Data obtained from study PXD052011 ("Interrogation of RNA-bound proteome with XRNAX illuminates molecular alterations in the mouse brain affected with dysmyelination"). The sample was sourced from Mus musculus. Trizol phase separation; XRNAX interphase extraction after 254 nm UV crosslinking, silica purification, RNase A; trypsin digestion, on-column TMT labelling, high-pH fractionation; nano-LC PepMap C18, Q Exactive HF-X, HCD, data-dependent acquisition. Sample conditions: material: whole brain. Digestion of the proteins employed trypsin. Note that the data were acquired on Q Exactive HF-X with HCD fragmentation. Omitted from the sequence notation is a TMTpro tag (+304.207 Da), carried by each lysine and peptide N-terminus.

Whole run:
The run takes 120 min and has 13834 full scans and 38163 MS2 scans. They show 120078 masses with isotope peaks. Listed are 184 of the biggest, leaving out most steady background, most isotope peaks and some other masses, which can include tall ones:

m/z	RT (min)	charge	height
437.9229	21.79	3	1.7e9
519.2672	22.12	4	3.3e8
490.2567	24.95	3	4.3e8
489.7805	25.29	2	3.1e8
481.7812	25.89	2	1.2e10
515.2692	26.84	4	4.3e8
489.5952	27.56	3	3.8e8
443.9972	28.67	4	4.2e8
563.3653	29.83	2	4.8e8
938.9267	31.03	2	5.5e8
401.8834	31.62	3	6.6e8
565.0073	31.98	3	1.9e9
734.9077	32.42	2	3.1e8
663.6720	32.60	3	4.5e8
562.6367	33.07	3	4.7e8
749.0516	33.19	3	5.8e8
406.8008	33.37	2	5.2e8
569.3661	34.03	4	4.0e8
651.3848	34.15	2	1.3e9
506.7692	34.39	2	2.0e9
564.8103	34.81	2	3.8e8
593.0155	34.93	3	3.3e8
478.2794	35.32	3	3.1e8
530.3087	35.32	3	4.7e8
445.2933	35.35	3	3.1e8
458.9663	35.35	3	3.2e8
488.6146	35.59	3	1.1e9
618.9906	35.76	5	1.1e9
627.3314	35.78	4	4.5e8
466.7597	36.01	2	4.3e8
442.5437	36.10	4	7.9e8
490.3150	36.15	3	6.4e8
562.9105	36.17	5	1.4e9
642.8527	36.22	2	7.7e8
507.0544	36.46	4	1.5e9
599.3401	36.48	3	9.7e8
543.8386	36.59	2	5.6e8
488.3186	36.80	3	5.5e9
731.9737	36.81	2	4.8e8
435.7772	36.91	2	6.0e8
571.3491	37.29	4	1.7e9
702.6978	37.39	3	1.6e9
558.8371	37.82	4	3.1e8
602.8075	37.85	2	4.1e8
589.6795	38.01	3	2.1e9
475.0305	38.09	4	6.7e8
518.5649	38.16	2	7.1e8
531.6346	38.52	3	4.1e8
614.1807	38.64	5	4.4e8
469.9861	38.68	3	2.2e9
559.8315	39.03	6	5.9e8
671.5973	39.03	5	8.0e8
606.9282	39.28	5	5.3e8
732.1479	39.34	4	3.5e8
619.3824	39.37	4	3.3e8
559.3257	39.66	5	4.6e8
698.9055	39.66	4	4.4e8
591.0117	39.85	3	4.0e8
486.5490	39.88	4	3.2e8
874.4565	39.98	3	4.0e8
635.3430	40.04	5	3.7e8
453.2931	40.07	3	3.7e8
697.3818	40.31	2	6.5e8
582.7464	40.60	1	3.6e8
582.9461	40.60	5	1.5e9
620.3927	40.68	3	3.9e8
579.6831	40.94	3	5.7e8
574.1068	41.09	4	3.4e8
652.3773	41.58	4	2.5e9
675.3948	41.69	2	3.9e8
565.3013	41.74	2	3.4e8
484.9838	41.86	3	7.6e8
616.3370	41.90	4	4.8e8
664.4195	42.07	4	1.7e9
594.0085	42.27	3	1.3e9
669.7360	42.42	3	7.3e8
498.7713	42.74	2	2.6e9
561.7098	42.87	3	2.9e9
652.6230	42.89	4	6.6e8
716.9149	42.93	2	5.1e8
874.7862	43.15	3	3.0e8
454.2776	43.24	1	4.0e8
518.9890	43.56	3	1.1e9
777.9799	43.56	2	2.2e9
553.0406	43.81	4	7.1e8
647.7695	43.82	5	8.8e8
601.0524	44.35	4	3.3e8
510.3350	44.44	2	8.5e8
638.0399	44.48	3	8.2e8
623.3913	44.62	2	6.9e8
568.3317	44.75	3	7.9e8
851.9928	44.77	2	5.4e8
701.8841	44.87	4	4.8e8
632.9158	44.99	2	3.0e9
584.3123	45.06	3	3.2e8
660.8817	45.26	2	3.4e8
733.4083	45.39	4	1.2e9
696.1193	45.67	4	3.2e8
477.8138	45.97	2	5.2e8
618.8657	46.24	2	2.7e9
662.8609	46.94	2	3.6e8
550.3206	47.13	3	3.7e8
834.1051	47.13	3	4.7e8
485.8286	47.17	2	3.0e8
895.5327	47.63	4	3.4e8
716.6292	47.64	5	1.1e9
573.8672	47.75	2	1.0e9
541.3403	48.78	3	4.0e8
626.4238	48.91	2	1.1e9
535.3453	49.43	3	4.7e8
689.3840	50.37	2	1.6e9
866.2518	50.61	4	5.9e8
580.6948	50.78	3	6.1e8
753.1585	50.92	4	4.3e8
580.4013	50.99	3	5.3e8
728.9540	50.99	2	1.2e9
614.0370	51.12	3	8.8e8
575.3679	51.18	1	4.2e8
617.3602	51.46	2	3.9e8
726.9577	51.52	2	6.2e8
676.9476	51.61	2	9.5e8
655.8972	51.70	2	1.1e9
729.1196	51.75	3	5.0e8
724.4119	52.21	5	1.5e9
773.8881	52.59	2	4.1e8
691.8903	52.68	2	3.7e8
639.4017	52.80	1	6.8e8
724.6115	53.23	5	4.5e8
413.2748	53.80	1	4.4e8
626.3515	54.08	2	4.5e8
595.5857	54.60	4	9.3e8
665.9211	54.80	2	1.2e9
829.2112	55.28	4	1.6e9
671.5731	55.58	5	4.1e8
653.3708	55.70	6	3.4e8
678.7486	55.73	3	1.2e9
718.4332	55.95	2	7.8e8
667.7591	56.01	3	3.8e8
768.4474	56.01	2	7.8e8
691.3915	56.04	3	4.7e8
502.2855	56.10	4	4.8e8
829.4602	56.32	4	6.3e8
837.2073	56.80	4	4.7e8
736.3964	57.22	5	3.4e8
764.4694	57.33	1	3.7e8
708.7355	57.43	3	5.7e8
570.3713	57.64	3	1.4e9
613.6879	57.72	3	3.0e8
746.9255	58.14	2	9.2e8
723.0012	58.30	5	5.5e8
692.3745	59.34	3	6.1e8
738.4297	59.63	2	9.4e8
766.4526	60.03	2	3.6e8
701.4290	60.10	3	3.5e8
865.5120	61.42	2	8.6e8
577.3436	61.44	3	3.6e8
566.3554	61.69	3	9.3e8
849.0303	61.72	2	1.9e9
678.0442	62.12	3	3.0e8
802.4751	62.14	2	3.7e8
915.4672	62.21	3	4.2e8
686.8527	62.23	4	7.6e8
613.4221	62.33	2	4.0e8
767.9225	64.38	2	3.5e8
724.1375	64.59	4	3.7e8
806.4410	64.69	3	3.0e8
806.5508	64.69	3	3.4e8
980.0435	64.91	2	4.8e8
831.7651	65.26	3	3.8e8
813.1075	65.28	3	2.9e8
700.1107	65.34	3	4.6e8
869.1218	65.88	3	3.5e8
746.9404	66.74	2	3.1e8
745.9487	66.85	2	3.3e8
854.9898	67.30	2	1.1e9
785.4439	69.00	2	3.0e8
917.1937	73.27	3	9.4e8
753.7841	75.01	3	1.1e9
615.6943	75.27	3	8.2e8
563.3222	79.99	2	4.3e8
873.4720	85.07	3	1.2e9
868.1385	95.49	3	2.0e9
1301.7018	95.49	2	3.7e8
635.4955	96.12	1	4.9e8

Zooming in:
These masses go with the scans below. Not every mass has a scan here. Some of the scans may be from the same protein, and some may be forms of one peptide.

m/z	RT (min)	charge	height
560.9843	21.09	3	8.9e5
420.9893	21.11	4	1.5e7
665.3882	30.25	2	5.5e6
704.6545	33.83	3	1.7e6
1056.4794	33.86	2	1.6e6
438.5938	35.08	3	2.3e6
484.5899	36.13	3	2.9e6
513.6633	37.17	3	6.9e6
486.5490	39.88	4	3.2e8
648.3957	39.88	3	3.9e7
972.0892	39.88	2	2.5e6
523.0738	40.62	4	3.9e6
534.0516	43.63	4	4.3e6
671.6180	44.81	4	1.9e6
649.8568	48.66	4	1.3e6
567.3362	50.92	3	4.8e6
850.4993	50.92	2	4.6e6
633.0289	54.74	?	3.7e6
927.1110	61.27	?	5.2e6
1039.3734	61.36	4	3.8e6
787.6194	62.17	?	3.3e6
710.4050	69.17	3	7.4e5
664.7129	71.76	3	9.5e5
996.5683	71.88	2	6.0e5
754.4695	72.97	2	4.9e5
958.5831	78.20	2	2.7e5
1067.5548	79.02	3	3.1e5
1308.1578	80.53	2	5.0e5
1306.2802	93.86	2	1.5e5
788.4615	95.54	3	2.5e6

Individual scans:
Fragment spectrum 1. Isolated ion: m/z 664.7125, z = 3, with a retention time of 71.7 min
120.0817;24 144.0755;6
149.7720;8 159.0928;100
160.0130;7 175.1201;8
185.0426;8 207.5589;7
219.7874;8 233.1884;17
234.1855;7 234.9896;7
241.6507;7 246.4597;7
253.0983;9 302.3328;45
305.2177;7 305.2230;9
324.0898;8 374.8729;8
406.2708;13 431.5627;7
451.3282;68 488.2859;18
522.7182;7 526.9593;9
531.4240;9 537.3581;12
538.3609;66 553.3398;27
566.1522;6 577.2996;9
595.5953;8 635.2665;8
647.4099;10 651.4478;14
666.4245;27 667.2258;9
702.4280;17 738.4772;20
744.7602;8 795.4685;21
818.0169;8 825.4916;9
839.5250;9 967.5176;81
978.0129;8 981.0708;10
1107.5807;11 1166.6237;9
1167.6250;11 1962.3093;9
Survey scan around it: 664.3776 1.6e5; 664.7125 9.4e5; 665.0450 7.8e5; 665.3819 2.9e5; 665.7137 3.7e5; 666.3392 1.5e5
Proposed sequence: TFLEGDWTSLSK (prob. 0.99)
Protein: Putative RNA-binding protein 15B (Rbm15b, Q6PHZ5)
Peak assignments: 120.0817 [imm F], 159.0928 [imm W], 305.2177 [tag ion], 406.2708 [b1], 451.3282 [y1], 538.3609 [y2], 553.3398 [b2], 651.4478 [y3], 666.4245 [b3], 738.4772 [y4], 795.4685 [b4], 839.5250 [y5], 967.5176 [b6]

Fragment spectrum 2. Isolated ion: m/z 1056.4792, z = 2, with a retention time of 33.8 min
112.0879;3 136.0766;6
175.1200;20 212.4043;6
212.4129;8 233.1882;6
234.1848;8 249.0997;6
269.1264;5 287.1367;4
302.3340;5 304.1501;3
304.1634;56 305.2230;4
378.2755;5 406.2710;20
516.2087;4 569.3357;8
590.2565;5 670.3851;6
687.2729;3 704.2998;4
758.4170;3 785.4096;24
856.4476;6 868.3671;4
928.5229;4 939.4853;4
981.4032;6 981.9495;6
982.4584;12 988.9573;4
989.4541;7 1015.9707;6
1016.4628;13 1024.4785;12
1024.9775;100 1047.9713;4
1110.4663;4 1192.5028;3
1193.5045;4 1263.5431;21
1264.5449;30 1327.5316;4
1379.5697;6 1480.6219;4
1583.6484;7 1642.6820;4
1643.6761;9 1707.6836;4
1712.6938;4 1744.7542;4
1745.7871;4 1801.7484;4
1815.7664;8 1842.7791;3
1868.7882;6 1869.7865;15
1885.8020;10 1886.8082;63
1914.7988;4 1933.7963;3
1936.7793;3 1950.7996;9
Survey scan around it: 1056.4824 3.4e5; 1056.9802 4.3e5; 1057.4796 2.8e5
Proposed sequence: TYTDAM(+15.99)QNYNGNDER (prob. 0.99)
Protein: Tetraspanin-7 (Tspan7, Q62283)
Peak assignments: 112.0879 [imm R-NH3], 136.0766 [imm Y], 175.1200 [y1], 287.1367 [y2-NH3], 304.1634 [y2], 378.2755 [a1], 406.2710 [b1], 516.2087 [y4-NH3], 569.3357 [b2], 590.2565 [y5], 670.3851 [b3], 687.2729 [y6-NH3], 704.2998 [y6], 785.4096 [b4], 856.4476 [b5], 939.4853 [b6-CH4SO], 981.4032 [y8], 1024.4785 [prec-CH4SO++], 1047.9713 [prec-NH3++], 1192.5028 [y10-CH4SO], 1193.5045 [y10-CH4SO M+1], 1263.5431 [y11-CH4SO], 1264.5449 [y11-CH4SO M+1], 1327.5316 [y11], 1642.6820 [y14-CH4SO]

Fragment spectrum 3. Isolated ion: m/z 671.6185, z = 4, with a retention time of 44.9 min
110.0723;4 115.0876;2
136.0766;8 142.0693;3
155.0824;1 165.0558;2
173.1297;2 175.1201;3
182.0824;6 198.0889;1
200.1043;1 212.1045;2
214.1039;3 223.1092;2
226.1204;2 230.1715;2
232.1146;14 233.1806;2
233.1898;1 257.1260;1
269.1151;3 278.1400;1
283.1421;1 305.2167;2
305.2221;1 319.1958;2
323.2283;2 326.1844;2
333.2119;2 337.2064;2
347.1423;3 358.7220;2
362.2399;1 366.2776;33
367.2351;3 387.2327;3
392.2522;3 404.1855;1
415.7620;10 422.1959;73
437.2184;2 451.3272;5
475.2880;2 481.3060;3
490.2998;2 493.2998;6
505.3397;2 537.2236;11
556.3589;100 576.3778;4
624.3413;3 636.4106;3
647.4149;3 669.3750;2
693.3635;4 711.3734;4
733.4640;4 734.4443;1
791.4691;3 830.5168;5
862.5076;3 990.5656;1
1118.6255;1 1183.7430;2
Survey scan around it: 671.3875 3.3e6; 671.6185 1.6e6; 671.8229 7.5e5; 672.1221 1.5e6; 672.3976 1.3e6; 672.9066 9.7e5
Proposed sequence: SLAASGAQQPDSPGGPQPPGQK (prob. 0.90)
Protein: Intracellular hyaluronan-binding protein 4 (Habp4, Q9JKS5)
Peak assignments: 305.2167 [tag ion], 358.7220 [y4-NH3++], 367.2351 [y4++], 392.2522 [b1], 415.7620 [y5++], 451.3272 [y1], 505.3397 [b2], 576.3778 [b3], 636.4106 [y3], 647.4149 [b4], 733.4640 [y4], 734.4443 [b5], 791.4691 [b6], 830.5168 [y5], 862.5076 [b7], 990.5656 [b8], 1118.6255 [b9]

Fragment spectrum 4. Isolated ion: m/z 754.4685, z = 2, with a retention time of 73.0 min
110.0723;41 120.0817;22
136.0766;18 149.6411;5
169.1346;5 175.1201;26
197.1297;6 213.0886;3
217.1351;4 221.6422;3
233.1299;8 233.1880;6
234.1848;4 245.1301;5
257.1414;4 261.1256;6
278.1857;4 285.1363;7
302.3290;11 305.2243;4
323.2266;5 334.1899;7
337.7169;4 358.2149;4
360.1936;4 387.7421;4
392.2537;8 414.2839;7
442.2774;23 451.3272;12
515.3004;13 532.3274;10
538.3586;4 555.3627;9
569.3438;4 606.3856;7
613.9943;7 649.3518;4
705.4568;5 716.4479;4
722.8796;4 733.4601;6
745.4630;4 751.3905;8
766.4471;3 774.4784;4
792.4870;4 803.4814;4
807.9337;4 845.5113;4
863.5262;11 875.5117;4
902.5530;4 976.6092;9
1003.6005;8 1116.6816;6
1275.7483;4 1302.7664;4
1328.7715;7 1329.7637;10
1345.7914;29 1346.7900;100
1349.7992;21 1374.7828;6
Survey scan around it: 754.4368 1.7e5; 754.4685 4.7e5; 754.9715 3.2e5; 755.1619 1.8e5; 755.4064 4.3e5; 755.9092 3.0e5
Proposed sequence: SITVSALPFLR (prob. 0.99)
Protein: Astrotactin-1 (Astn1, Q61137)
Peak assignments: 120.0817 [imm F], 175.1201 [y1], 358.2149 [int. LPF], 392.2537 [b1], 515.3004 [y4-NH3], 532.3274 [y4], 606.3856 [b3], 705.4568 [b4], 716.4479 [y6], 745.4630 [prec-H2O++], 774.4784 [b5-H2O], 792.4870 [b5], 803.4814 [y7], 845.5113 [b6-H2O], 863.5262 [b6], 902.5530 [y8], 976.6092 [b7], 1003.6005 [y9], 1116.6816 [y10]

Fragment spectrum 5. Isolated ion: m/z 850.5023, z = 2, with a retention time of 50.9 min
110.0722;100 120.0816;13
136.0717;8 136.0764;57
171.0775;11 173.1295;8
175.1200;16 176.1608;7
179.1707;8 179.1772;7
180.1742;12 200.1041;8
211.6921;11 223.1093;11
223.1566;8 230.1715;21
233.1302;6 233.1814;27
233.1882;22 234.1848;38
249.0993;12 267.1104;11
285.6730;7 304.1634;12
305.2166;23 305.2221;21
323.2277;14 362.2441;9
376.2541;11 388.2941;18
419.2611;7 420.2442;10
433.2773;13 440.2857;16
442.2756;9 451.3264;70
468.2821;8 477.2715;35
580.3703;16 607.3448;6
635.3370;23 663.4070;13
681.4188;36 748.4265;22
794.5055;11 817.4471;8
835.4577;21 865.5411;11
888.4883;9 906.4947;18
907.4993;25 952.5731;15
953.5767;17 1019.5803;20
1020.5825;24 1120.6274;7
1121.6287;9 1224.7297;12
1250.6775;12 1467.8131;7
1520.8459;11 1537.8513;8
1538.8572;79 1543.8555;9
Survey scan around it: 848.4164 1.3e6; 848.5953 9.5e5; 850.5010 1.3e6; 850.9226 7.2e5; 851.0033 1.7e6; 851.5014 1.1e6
Proposed sequence: GDGTISAITEK (prob. 0.99)
Protein: Sodium- and chloride-dependent GABA transporter 3 (Slc6a11, P31650)
Peak assignments: 305.2166 [tag ion], 362.2441 [b1], 433.2773 [y5++], 451.3264 [y1], 468.2821 [y6-NH3++], 477.2715 [b2], 580.3703 [y2], 607.3448 [a4], 635.3370 [b4], 663.4070 [y3-H2O], 681.4188 [y3], 748.4265 [b5], 794.5055 [y4], 817.4471 [b6-H2O], 835.4577 [b6], 865.5411 [y5], 888.4883 [b7-H2O], 906.4947 [b7], 952.5731 [y6], 953.5767 [y6 M+1], 1019.5803 [b8], 1020.5825 [b8 M+1], 1120.6274 [b9], 1121.6287 [b9 M+1]

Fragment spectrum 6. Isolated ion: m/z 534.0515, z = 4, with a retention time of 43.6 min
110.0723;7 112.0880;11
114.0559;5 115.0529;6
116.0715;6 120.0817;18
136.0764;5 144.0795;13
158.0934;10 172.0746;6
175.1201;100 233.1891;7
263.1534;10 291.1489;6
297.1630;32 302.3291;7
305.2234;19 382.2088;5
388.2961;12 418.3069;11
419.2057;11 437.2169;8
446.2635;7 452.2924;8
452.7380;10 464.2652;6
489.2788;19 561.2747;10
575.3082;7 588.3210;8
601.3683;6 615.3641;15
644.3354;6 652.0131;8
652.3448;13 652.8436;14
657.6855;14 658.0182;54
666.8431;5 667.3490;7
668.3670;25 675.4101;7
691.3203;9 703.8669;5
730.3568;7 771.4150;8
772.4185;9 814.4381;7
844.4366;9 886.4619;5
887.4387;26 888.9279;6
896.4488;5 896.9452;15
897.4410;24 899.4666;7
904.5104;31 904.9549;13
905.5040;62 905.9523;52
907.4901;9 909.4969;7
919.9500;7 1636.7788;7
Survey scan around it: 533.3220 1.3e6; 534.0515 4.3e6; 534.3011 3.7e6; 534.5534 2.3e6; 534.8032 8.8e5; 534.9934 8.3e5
Proposed sequence: FTDEKPVDRFDR (prob. 0.99)
Protein: Intracellular hyaluronan-binding protein 4 (Habp4, Q9JKS5)
Peak assignments: 112.0880 [imm R-NH3], 120.0817 [imm F], 158.0934 [y1-NH3], 175.1201 [y1], 297.1630 [y4++], 419.2057 [y3-H2O], 437.2169 [y3], 446.2635 [y8+++], 452.7380 [y7++], 489.2788 [y9+++], 575.3082 [y4-H2O], 615.3641 [b5++], 668.3670 [b3], 691.3203 [y5-NH3], 730.3568 [int. PVDRFD], 886.4619 [y7-H2O], 887.4387 [y7-NH3]

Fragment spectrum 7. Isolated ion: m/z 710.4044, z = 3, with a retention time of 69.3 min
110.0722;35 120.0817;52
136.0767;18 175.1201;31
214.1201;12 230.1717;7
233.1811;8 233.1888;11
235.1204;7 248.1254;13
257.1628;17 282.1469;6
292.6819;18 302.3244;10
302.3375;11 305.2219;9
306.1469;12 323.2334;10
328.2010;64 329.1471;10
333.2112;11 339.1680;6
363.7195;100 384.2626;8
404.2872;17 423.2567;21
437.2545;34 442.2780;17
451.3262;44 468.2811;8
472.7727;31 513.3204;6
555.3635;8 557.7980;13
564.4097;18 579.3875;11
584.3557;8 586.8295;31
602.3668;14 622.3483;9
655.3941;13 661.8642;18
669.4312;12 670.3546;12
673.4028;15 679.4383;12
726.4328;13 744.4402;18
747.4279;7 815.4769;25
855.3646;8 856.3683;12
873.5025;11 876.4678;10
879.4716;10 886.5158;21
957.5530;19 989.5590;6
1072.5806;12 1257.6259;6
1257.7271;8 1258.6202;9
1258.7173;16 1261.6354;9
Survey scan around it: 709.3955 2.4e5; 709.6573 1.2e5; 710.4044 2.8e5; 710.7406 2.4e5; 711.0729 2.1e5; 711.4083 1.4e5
Proposed sequence: HAAAAFALDAAAAAAVGLSR (prob. 0.99)
Protein: Putative RNA-binding protein 15B (Rbm15b, Q6PHZ5)
Peak assignments: 110.0722 [imm H], 120.0817 [imm F], 175.1201 [y1], 214.1201 [int. AAA], 257.1628 [b2++], 292.6819 [b3++], 328.2010 [b4++], 329.1471 [int. DAAA], 363.7195 [b5++], 437.2545 [b6++], 442.2780 [b1], 472.7727 [b7++], 513.3204 [b2], 584.3557 [b3], 586.8295 [b9++], 602.3668 [y6], 622.3483 [b10++], 655.3941 [b4], 673.4028 [y7], 726.4328 [b5], 744.4402 [y8], 815.4769 [y9], 873.5025 [b6], 886.5158 [y10], 957.5530 [y11], 1072.5806 [y12]

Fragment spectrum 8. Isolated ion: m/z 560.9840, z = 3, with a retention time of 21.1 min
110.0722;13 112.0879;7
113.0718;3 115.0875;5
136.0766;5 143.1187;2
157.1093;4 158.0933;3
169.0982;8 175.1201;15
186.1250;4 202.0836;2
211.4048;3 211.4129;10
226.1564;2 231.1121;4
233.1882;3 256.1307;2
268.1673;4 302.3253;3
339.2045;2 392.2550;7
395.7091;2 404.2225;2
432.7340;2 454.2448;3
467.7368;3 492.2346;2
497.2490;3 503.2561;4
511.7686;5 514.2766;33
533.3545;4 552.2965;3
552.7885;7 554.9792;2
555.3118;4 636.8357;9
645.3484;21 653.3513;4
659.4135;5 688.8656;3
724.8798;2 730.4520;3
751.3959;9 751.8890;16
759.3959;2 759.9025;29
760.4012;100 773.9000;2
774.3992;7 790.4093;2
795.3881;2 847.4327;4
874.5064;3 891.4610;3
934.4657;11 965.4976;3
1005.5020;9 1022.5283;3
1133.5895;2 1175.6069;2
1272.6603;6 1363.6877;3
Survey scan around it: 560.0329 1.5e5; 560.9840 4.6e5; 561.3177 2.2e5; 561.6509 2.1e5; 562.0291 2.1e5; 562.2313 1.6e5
Proposed sequence: SPAVASGHRPGAGGR (prob. 0.99)
Protein: Intracellular hyaluronan-binding protein 4 (Habp4, Q9JKS5)
Peak assignments: 110.0722 [imm H], 112.0879 [imm R-NH3], 157.1093 [y1-H2O], 158.0933 [y1-NH3], 169.0982 [int. PA], 175.1201 [y1], 268.1673 [int. PAV], 339.2045 [int. PAVA], 395.7091 [y8-NH3++], 404.2225 [y8++], 432.7340 [y9++], 467.7368 [y10-NH3++], 497.2490 [y6-NH3], 503.2561 [y11-NH3++], 511.7686 [y11++], 514.2766 [y6], 552.2965 [y12-H2O++], 552.7885 [y12-NH3++], 554.9792 [prec-H2O+++], 555.3118 [prec-NH3+++], 636.8357 [y14-NH3++], 645.3484 [y14++], 653.3513 [y7-NH3], 659.4135 [b4], 730.4520 [b5], 790.4093 [y8-NH3], 847.4327 [y9-NH3], 874.5064 [b7], 934.4657 [y10-NH3], 1005.5020 [y11-NH3], 1022.5283 [y11], 1175.6069 [y13-NH3], 1272.6603 [y14-NH3]

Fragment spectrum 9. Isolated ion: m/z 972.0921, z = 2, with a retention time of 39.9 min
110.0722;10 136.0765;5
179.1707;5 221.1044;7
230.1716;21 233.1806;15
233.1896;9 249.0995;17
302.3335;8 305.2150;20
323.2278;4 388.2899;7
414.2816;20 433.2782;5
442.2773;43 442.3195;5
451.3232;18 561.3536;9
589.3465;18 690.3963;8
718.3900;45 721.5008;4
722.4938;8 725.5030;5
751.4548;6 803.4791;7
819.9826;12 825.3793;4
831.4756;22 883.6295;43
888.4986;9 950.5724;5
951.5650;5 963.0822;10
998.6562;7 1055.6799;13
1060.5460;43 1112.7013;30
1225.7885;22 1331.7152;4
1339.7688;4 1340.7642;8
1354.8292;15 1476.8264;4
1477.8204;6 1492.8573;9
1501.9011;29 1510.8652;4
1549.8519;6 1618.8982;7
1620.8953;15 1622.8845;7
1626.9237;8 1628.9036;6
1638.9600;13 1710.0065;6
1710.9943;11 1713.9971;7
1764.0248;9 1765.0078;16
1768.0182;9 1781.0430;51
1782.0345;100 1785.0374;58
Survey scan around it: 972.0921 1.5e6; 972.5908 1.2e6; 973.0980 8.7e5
Proposed sequence: HFELGGDKK (prob. 0.99)
Protein: Large ribosomal subunit protein eL42 (Rpl36a, P83882)
Peak assignments: 110.0722 [imm H], 305.2150 [tag ion], 414.2816 [a1], 442.2773 [b1], 451.3232 [y1], 561.3536 [a2], 589.3465 [b2], 690.3963 [a3], 718.3900 [b3], 751.4548 [y8++], 803.4791 [a4], 831.4756 [b4], 883.6295 [y2], 888.4986 [b5], 963.0822 [prec-H2O++], 998.6562 [y3], 1055.6799 [y4], 1060.5460 [b7], 1112.7013 [y5], 1225.7885 [y6], 1354.8292 [y7], 1492.8573 [b8], 1501.9011 [y8]

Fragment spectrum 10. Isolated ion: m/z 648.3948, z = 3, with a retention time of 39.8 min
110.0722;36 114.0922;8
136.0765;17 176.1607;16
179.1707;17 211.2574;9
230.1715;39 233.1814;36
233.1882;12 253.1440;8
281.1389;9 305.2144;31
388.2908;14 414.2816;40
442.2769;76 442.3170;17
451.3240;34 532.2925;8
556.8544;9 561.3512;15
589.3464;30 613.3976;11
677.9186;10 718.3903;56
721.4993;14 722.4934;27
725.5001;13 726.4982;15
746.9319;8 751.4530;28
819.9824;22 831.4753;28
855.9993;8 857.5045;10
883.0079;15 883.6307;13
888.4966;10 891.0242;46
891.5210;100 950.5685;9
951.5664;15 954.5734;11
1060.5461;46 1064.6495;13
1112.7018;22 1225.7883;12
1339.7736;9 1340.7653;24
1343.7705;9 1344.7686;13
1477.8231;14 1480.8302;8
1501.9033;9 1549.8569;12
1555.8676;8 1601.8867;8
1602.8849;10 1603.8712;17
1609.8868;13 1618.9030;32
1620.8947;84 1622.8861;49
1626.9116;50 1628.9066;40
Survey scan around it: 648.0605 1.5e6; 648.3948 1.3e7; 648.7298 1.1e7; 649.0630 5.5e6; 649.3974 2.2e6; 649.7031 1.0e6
The same neutral mass as scan 9, at another charge and at about the same time. Shared peaks include scan 9's b5, b7, y1, y2, y5, y6, y8 and y8++.
Proposed sequence: HFELGGDKK (prob. 0.99)
Protein: Large ribosomal subunit protein eL42 (Rpl36a, P83882)
Peak assignments: 110.0722 [imm H], 305.2144 [tag ion], 414.2816 [a1], 442.2769 [b1], 442.3170 [y2++], 451.3240 [y1], 556.8544 [y5++], 561.3512 [a2], 589.3464 [b2], 613.3976 [y6++], 677.9186 [y7++], 718.3903 [b3], 746.9319 [b8++], 751.4530 [y8++], 831.4753 [b4], 883.6307 [y2], 888.4966 [b5], 1060.5461 [b7], 1112.7018 [y5], 1225.7883 [y6], 1501.9033 [y8]

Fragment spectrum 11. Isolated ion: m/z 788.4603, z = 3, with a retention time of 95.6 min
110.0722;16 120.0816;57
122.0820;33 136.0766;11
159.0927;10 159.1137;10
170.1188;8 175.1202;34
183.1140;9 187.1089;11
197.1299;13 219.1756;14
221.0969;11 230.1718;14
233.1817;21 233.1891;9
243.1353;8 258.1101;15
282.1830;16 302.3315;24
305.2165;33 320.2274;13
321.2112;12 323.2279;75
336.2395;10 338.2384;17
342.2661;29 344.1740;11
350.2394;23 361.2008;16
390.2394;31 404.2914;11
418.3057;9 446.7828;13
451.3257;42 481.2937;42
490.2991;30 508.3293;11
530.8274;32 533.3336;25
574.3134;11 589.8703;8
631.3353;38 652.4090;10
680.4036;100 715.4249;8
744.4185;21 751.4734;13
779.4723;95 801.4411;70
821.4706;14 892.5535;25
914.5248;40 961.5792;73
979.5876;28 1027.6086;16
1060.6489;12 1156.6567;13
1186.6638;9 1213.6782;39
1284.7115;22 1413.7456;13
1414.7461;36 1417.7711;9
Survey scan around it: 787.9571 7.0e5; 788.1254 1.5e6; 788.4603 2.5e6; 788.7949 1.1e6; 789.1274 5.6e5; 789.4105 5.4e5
Proposed sequence: VEFVLSVAGEIIGLGNVWR with an M+1 precursor (prob. 0.99)
Protein: Sodium- and chloride-dependent GABA transporter 3 (Slc6a11, P31650)
Peak assignments: 120.0816 [imm F], 159.0927 [imm W], 159.1137 [int. SV-CO], 175.1202 [y1], 187.1089 [int. SV], 243.1353 [int. EI], 258.1101 [int. AGE], 305.2165 [tag ion], 344.1740 [y2-NH3], 361.2008 [y2], 404.2914 [b1], 533.3336 [b2], 574.3134 [y4], 631.3353 [y5], 652.4090 [a3], 680.4036 [b3], 744.4185 [y6], 751.4734 [a4], 779.4723 [b4], 801.4411 [y7], 892.5535 [b5], 914.5248 [y8], 961.5792 [b6-H2O], 979.5876 [b6], 1027.6086 [y9], 1060.6489 [b7-H2O], 1156.6567 [y10], 1213.6782 [y11], 1284.7115 [y12]

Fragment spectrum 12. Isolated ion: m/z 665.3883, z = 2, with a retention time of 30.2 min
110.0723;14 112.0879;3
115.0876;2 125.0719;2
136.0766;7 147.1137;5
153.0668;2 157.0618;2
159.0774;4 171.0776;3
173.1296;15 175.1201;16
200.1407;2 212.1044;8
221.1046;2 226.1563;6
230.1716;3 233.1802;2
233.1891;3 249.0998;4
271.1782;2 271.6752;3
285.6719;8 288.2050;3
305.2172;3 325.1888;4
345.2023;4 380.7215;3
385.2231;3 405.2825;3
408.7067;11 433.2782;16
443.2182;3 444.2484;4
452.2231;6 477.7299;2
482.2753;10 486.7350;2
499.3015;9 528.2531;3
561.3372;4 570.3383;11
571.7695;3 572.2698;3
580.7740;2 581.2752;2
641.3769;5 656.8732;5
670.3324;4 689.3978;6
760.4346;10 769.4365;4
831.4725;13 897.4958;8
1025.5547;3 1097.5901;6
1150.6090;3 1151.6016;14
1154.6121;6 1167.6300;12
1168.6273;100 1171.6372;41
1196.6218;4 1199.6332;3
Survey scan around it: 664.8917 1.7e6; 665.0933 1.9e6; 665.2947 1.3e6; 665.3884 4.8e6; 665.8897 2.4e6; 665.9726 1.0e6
Proposed sequence: QQQAAPNLR (prob. 0.99)
Protein: MKIAA0187 protein (Bms1, Q6ZQH0)
Peak assignments: 112.0879 [imm R-NH3], 175.1201 [y1], 271.1782 [y2-NH3], 285.6719 [y5++], 288.2050 [y2], 305.2172 [tag ion], 325.1888 [int. PNL], 385.2231 [y7++], 405.2825 [a1], 433.2782 [b1], 482.2753 [y4-NH3], 499.3015 [y4], 561.3372 [b2], 570.3383 [y5], 641.3769 [y6], 656.8732 [prec-NH3++], 689.3978 [b3], 760.4346 [b4], 769.4365 [y7], 831.4725 [b5], 897.4958 [y8], 1025.5547 [b7-NH3]

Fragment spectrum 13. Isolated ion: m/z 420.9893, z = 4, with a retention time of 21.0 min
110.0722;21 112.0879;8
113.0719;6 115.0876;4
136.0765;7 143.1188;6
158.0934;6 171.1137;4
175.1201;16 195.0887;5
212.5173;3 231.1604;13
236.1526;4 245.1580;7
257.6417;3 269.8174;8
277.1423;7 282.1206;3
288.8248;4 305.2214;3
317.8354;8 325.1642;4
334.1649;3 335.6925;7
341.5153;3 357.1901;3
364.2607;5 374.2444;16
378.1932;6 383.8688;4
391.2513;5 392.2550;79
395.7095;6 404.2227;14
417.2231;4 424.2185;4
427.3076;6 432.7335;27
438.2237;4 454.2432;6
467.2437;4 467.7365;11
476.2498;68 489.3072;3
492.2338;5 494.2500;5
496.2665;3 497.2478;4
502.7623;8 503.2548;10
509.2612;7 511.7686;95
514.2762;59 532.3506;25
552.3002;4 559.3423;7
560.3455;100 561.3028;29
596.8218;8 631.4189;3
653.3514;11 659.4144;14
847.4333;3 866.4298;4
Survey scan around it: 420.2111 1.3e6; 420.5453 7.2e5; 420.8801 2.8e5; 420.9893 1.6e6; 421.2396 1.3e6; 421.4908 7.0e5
The same neutral mass as scan 8, at another charge and at about the same time. Shared peaks include scan 8's b4, y1, y6, y8++, y9++ and y11++.
Proposed sequence: SPAVASGHRPGAGGR (prob. 0.99)
Protein: Intracellular hyaluronan-binding protein 4 (Habp4, Q9JKS5)
Peak assignments: 110.0722 [imm H], 112.0879 [imm R-NH3], 143.1188 [int. AV-CO], 158.0934 [y1-NH3], 171.1137 [int. AV], 175.1201 [y1], 195.0887 [int. GH], 257.6417 [y6++], 269.8174 [y8+++], 282.1206 [int. SGH], 288.8248 [y9+++], 317.8354 [y10+++], 335.6925 [y7++], 341.5153 [y11+++], 395.7095 [y8-NH3++], 404.2227 [y8++], 417.2231 [y5], 424.2185 [y9-NH3++], 432.7335 [y9++], 438.2237 [int. SGHR], 467.2437 [y10-H2O++], 467.7365 [y10-NH3++], 476.2498 [y10++], 489.3072 [b2], 497.2478 [y6-NH3], 502.7623 [y11-H2O++], 503.2548 [y11-NH3++], 511.7686 [y11++], 514.2762 [y6], 552.3002 [y12-H2O++], 560.3455 [b3], 561.3028 [y12++], 596.8218 [y13++], 653.3514 [y7-NH3], 659.4144 [b4], 847.4333 [y9-NH3]

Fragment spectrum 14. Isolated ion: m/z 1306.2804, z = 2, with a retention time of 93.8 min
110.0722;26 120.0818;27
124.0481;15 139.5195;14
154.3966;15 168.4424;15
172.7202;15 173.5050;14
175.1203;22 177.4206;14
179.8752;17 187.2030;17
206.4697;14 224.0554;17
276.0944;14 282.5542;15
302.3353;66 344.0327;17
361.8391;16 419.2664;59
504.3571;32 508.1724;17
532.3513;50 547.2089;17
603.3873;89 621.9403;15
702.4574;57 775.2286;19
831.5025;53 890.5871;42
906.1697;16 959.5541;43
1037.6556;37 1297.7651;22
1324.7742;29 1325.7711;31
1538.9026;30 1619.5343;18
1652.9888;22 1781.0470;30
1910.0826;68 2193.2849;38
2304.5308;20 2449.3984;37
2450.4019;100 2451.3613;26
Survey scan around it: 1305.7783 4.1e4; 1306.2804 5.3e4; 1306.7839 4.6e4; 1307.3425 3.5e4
Proposed sequence: NLAVEQLTLSAEFPVPLPVLR with an M+1 precursor (prob. 0.99)
Protein: Large ribosomal subunit protein mL44 (Mrpl44, Q9CY73)
Peak assignments: 120.0818 [imm F], 175.1203 [y1], 419.2664 [b1], 504.3571 [a2], 532.3513 [b2], 603.3873 [b3], 702.4574 [b4], 831.5025 [b5], 890.5871 [y8], 959.5541 [b6], 1037.6556 [y9], 1324.7742 [y12], 1325.7711 [y12 M+1], 1538.9026 [y14]

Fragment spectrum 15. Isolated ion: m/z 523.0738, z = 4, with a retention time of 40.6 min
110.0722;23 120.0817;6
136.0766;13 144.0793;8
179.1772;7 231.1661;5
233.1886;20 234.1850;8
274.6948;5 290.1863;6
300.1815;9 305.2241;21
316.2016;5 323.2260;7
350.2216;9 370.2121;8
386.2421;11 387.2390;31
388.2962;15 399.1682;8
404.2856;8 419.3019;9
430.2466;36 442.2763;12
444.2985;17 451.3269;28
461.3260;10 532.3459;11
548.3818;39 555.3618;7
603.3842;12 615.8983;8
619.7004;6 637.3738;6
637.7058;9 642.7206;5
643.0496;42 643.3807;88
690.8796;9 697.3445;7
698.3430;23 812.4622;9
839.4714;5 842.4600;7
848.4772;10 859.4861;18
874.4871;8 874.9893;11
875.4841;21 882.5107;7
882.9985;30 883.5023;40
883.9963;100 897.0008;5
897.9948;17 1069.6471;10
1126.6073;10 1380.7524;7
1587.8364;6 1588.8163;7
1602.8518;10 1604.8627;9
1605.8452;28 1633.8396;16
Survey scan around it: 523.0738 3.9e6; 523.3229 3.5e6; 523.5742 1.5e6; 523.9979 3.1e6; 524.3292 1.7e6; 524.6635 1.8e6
Proposed sequence: RPWDYSKPK (prob. 0.90)
Protein: Large ribosomal subunit protein mL44 (Mrpl44, Q9CY73)
Peak assignments: 136.0766 [imm Y], 231.1661 [b1++], 274.6948 [y2++], 430.2466 [b4++], 451.3269 [y1], 461.3260 [b1], 548.3818 [y2], 615.8983 [y5++], 842.4600 [b4-NH3], 859.4861 [b4]

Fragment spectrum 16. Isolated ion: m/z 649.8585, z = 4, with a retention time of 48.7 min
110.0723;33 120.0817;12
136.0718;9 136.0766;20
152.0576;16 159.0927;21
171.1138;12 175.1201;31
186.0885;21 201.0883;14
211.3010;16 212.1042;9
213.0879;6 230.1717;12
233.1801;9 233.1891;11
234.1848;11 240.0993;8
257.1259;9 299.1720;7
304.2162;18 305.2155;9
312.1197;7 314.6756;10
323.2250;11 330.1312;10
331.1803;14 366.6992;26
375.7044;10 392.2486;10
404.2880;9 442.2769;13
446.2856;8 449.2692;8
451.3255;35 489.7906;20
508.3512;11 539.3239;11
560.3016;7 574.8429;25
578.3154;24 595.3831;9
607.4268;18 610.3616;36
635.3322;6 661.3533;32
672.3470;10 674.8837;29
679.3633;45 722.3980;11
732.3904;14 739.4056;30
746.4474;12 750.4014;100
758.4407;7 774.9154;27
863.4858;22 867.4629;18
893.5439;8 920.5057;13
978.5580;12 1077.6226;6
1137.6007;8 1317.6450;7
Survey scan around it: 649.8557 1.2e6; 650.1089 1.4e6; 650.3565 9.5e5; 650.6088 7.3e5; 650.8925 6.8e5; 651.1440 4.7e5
Proposed sequence: SGETALGQAEEAAVGQADKR (prob. 0.99)
Protein: A-kinase anchor protein 5 (Akap5, D3YVF0)
Peak assignments: 171.1138 [int. LG], 175.1201 [y1], 186.0885 [int. GQ], 201.0883 [int. AE], 257.1259 [int. GQA], 299.1720 [int. LGQ], 304.2162 [y2++], 305.2155 [tag ion], 312.1197 [int. AEE-H2O], 330.1312 [int. AEE], 392.2486 [b1], 449.2692 [b2], 489.7906 [y6++], 539.3239 [y7++], 560.3016 [b3-H2O], 574.8429 [y8++], 578.3154 [b3], 607.4268 [y2], 610.3616 [y9++], 661.3533 [b4-H2O], 674.8837 [y10++], 679.3633 [b4], 732.3904 [b5-H2O], 739.4056 [y11++], 750.4014 [b5], 863.4858 [b6], 867.4629 [y14++], 920.5057 [b7]

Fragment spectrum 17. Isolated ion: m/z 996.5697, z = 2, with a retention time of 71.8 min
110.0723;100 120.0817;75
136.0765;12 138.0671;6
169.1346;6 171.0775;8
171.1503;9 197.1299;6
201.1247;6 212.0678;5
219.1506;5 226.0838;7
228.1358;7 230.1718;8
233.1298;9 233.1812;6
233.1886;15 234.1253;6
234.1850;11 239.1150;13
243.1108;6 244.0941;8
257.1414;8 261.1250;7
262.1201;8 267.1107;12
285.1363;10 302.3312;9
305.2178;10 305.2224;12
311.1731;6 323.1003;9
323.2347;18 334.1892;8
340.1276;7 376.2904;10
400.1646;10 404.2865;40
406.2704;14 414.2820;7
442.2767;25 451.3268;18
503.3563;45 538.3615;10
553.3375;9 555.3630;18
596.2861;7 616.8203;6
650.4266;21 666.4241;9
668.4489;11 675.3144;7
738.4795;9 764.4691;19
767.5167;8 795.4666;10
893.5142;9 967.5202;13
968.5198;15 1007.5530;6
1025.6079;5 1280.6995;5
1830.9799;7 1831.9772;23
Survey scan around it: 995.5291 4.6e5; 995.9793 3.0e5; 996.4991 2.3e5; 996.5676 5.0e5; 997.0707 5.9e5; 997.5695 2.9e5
Same neutral mass as scan 1, in a different charge state and at about the same time. Recurring here: scan 1's b1, b2, b3, b4, b6, y1, y2 and y4.
Proposed sequence: TFLEGDWTSLSK (prob. 0.90)
Protein: Putative RNA-binding protein 15B (Rbm15b, Q6PHZ5)
Peak assignments: 120.0817 [imm F], 305.2178 [tag ion], 406.2704 [b1], 451.3268 [y1], 538.3615 [y2], 553.3375 [b2], 666.4241 [b3], 738.4795 [y4], 795.4666 [b4], 967.5202 [b6], 968.5198 [b6 M+1], 1025.6079 [y6]

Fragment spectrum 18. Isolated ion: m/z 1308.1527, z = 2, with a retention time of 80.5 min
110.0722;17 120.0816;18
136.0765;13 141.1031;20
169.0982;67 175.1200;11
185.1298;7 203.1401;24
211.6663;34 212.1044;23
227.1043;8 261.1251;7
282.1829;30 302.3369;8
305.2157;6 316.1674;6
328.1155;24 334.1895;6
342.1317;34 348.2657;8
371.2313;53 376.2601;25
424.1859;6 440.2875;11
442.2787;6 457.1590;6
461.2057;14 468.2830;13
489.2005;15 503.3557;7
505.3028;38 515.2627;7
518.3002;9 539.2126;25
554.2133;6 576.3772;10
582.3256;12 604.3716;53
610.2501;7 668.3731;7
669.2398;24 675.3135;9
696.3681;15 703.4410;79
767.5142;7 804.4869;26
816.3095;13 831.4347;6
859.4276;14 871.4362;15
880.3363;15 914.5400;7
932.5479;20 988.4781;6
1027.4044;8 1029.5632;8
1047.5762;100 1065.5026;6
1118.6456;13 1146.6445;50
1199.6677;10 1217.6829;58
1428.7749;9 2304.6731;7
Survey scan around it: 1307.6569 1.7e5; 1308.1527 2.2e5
Proposed sequence: AEVVTQDVAPNPDDPEDFPALA with an M+1 precursor (prob. 0.95)
Protein: Intracellular hyaluronan-binding protein 4 (Habp4, Q9JKS5)
Peak assignments: 120.0816 [imm F], 141.1031 [int. AP-CO], 169.0982 [int. AP], 185.1298 [y2-H2O], 203.1401 [y2], 212.1044 [int. PN], 227.1043 [int. PE], 282.1829 [int. PAL], 305.2157 [tag ion], 316.1674 [int. FPA], 328.1155 [int. PDD], 342.1317 [int. DPE], 348.2657 [a1], 371.2313 [y4], 376.2601 [b1], 424.1859 [int. PNPD], 457.1590 [int. DDPE], 489.2005 [int. PEDF], 505.3028 [b2], 518.3002 [y5], 539.2126 [int. PNPDD], 554.2133 [int. PDDPE], 576.3772 [a3], 604.3716 [b3], 669.2398 [int. PDDPED], 703.4410 [b4], 804.4869 [b5], 859.4276 [y8], 914.5400 [b6-H2O], 932.5479 [b6], 1029.5632 [b7-H2O], 1047.5762 [b7], 1118.6456 [a8], 1146.6445 [b8], 1199.6677 [b9-H2O], 1217.6829 [b9], 1428.7749 [b11]

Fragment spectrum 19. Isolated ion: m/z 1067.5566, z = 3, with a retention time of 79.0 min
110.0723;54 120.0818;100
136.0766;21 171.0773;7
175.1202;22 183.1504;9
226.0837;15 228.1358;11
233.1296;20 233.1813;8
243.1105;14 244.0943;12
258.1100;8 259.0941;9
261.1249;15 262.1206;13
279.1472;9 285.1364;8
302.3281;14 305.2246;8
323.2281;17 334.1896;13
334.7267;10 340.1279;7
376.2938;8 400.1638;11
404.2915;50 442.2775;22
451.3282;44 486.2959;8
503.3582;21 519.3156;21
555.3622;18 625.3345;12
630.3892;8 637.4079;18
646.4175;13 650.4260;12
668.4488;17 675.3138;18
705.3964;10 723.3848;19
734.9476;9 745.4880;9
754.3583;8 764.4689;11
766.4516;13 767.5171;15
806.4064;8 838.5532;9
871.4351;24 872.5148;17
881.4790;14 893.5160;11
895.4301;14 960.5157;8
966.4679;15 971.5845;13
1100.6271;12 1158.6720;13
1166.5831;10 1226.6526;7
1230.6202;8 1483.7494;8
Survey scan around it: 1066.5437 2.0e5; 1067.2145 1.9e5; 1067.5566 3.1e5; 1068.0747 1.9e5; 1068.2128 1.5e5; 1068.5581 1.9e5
Proposed sequence: VPELEVEEENQVQEM(+15.99)TLDEWK with an M+2 precursor (prob. 0.80) / VPELEVEEEN(+0.98)QVQEM(+15.99)TLDEWK with an M+1 precursor (prob. 0.05)
Protein: Intracellular hyaluronan-binding protein 4 (Habp4, Q9JKS5)
Peak assignments (top candidate): 376.2938 [a1], 404.2915 [b1], 451.3282 [y1], 630.3892 [b3], 637.4079 [y2], 766.4516 [y3], 872.5148 [b5], 881.4790 [y4], 971.5845 [b6], 1100.6271 [b7]

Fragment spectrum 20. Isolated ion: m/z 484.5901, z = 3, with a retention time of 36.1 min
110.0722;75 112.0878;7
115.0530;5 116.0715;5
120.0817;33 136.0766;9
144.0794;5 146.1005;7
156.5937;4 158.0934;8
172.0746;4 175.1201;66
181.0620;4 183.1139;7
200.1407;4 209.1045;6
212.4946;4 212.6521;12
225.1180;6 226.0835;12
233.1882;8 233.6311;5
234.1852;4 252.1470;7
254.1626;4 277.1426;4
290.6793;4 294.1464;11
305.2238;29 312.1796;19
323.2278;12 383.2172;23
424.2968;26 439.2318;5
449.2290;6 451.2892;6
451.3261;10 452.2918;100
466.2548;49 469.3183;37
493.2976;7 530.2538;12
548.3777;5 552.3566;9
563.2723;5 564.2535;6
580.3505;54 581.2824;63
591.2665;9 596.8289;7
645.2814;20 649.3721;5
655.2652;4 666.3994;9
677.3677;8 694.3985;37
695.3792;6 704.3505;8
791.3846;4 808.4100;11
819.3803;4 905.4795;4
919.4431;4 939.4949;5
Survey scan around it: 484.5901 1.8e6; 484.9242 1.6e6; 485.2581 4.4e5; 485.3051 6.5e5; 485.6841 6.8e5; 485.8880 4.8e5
Proposed sequence: FQNLDM(+15.99)AHR (prob. 0.99)
Protein: Putative RNA-binding protein 15B (Rbm15b, Q6PHZ5)
Peak assignments: 110.0722 [imm H], 112.0878 [imm R-NH3], 120.0817 [imm F], 156.5937 [y2++], 158.0934 [y1-NH3], 175.1201 [y1], 209.1045 [int. AH], 312.1796 [y2], 383.2172 [y3], 466.2548 [y4-CH4SO], 530.2538 [y4], 580.3505 [b2], 581.2824 [y5-CH4SO], 645.2814 [y5], 666.3994 [a3], 677.3677 [b3-NH3], 808.4100 [y7-CH4SO], 905.4795 [b5-NH3]

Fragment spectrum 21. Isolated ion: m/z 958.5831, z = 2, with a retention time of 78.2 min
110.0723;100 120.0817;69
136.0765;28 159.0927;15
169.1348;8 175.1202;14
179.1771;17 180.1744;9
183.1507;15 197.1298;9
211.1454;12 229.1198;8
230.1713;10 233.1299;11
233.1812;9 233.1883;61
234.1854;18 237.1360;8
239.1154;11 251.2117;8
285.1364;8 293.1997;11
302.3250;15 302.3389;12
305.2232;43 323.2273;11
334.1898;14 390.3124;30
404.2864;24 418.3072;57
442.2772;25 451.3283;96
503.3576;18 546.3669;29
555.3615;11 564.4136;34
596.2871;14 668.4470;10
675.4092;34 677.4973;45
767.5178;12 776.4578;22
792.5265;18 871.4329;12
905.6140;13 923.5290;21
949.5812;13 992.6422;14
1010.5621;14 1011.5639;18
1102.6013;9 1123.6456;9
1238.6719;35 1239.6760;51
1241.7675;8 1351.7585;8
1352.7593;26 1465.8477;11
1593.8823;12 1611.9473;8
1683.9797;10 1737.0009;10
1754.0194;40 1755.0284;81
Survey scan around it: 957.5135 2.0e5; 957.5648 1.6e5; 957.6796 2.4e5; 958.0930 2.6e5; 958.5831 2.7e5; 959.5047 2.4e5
Proposed sequence: LQETFSLDLLK with an M+1 precursor (prob. 0.99)
Protein: Large ribosomal subunit protein mL44 (Mrpl44, Q9CY73)
Peak assignments: 120.0817 [imm F], 390.3124 [a1], 418.3072 [b1], 451.3283 [y1], 546.3669 [b2], 564.4136 [y2], 675.4092 [b3], 677.4973 [y3], 776.4578 [b4], 792.5265 [y4], 905.6140 [y5], 923.5290 [b5], 949.5812 [prec-NH3++], 992.6422 [y6], 1010.5621 [b6], 1011.5639 [b6 M+1], 1123.6456 [b7], 1238.6719 [b8], 1239.6760 [b8 M+1], 1351.7585 [b9], 1352.7593 [b9 M+1]

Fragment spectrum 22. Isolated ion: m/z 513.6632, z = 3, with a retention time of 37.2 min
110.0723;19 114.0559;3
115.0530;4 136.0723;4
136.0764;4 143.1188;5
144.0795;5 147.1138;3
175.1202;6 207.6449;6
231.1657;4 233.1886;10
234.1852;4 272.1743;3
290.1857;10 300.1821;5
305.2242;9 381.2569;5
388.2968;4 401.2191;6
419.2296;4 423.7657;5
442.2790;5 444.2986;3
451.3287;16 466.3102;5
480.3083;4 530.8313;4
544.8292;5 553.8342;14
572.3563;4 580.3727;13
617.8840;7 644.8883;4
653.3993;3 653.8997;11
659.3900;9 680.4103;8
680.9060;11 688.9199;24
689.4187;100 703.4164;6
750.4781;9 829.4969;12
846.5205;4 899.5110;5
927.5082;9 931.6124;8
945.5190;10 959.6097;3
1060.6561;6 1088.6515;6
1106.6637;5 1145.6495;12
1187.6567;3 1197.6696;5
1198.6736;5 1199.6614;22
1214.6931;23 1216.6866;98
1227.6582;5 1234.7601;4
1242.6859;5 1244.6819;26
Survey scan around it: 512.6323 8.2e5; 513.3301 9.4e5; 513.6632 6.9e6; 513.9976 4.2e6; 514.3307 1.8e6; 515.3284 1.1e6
Proposed sequence: RQSLGIEK (prob. 0.90)
Protein: Large ribosomal subunit protein mL44 (Mrpl44, Q9CY73)
Peak assignments: 231.1657 [b1++], 423.7657 [b5++], 451.3287 [y1], 480.3083 [b6++], 530.8313 [y7-H2O++], 544.8292 [b7++], 572.3563 [b2-NH3], 580.3727 [y2], 659.3900 [b3-NH3], 750.4781 [y4], 829.4969 [b5-NH3], 846.5205 [b5], 931.6124 [a6], 959.6097 [b6], 1060.6561 [y7-H2O], 1088.6515 [b7]

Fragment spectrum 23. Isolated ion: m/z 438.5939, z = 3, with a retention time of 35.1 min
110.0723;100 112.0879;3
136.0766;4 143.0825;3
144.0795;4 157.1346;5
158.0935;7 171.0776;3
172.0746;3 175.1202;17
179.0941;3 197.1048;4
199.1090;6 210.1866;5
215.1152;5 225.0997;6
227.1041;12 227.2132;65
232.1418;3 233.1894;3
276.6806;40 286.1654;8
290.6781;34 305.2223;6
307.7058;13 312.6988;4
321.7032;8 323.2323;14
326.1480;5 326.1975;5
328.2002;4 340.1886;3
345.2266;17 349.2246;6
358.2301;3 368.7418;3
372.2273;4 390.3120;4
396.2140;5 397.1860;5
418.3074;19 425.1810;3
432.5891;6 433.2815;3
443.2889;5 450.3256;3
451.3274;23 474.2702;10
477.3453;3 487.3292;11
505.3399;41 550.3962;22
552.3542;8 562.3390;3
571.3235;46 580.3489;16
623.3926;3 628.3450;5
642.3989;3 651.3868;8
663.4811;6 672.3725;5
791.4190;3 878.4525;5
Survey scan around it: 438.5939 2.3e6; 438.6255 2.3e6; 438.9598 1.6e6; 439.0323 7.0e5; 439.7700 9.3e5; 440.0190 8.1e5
Proposed sequence: LSHTPELGR (prob. 0.99)
Protein: Putative RNA-binding protein 15B (Rbm15b, Q6PHZ5)
Peak assignments: 110.0723 [imm H], 112.0879 [imm R-NH3], 158.0935 [y1-NH3], 175.1202 [y1], 197.1048 [int. SH-CO], 199.1090 [int. TP], 215.1152 [y2-NH3], 225.0997 [int. SH], 227.1041 [int. PE], 232.1418 [y2], 286.1654 [y5++], 312.6988 [b3-H2O++], 321.7032 [b3++], 326.1480 [int. SHT], 328.2002 [y3-NH3], 340.1886 [int. PEL], 345.2266 [y3], 372.2273 [b4++], 396.2140 [y7-H2O++], 432.5891 [prec-H2O+++], 474.2702 [y4], 571.3235 [y5], 642.3989 [b3], 672.3725 [y6], 791.4190 [y7-H2O], 878.4525 [y8-H2O]

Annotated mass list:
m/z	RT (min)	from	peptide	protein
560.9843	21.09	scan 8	SPAVASGHRPGAGGR	Habp4
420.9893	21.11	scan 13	SPAVASGHRPGAGGR	Habp4
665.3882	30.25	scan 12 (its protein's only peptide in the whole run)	QQQAAPNLR	Bms1 (rests on one peptide)
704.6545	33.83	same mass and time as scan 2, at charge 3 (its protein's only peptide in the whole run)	TYTDAM(+15.99)QNYNGNDER	Tspan7 (rests on one peptide)
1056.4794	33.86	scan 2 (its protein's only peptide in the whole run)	TYTDAM(+15.99)QNYNGNDER	Tspan7 (rests on one peptide)
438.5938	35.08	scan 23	LSHTPELGR	Rbm15b
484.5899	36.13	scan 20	FQNLDM(+15.99)AHR	Rbm15b
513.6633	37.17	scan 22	RQSLGIEK	Mrpl44
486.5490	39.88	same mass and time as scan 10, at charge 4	HFELGGDKK	Rpl36a
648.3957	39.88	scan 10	HFELGGDKK	Rpl36a
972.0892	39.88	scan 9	HFELGGDKK	Rpl36a
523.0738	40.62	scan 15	RPWDYSKPK	Mrpl44
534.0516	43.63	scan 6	FTDEKPVDRFDR	Habp4
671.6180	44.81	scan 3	SLAASGAQQPDSPGGPQPPGQK	Habp4
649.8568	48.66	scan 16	SGETALGQAEEAAVGQADKR	Akap5
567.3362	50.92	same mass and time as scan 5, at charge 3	GDGTISAITEK	Slc6a11
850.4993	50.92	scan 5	GDGTISAITEK	Slc6a11
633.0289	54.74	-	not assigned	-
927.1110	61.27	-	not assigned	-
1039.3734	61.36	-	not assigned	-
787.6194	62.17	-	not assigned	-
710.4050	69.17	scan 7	HAAAAFALDAAAAAAVGLSR	Rbm15b
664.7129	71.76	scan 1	TFLEGDWTSLSK	Rbm15b
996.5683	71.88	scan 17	TFLEGDWTSLSK	Rbm15b
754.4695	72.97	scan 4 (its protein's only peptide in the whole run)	SITVSALPFLR	Astn1 (rests on one peptide)
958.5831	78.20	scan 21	LQETFSLDLLK with an M+1 precursor	Mrpl44
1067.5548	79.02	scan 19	VPELEVEEENQVQEM(+15.99)TLDEWK with an M+2 precursor (uncertain)	Habp4
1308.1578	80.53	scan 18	AEVVTQDVAPNPDDPEDFPALA with an M+1 precursor	Habp4
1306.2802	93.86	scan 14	NLAVEQLTLSAEFPVPLPVLR with an M+1 precursor	Mrpl44
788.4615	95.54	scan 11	VEFVLSVAGEIIGLGNVWR with an M+1 precursor	Slc6a11

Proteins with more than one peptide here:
- Scans 1, 7, 17, 20 and 23: 4 peptides of Putative RNA-binding protein 15B (Rbm15b, Q6PHZ5). These scans cover residues 170-178, 277-296, 380-388 and 541-552 of its 887 residues.
- Scans 3, 6, 8, 13, 18 and 19: 5 peptides of Intracellular hyaluronan-binding protein 4 (Habp4, Q9JKS5). These scans cover residues 74-88, 97-118, 166-177, 275-295 and 390-411 of its 411 residues.
- Scans 5 and 11: 2 peptides of Sodium- and chloride-dependent GABA transporter 3 (Slc6a11, P31650). These scans cover residues 52-70 and 613-623 of its 627 residues.
- Scans 14, 15, 21 and 22: 4 peptides of Large ribosomal subunit protein mL44 (Mrpl44, Q9CY73). These scans cover residues 79-89, 105-112, 172-192 and 312-320 of its 333 residues.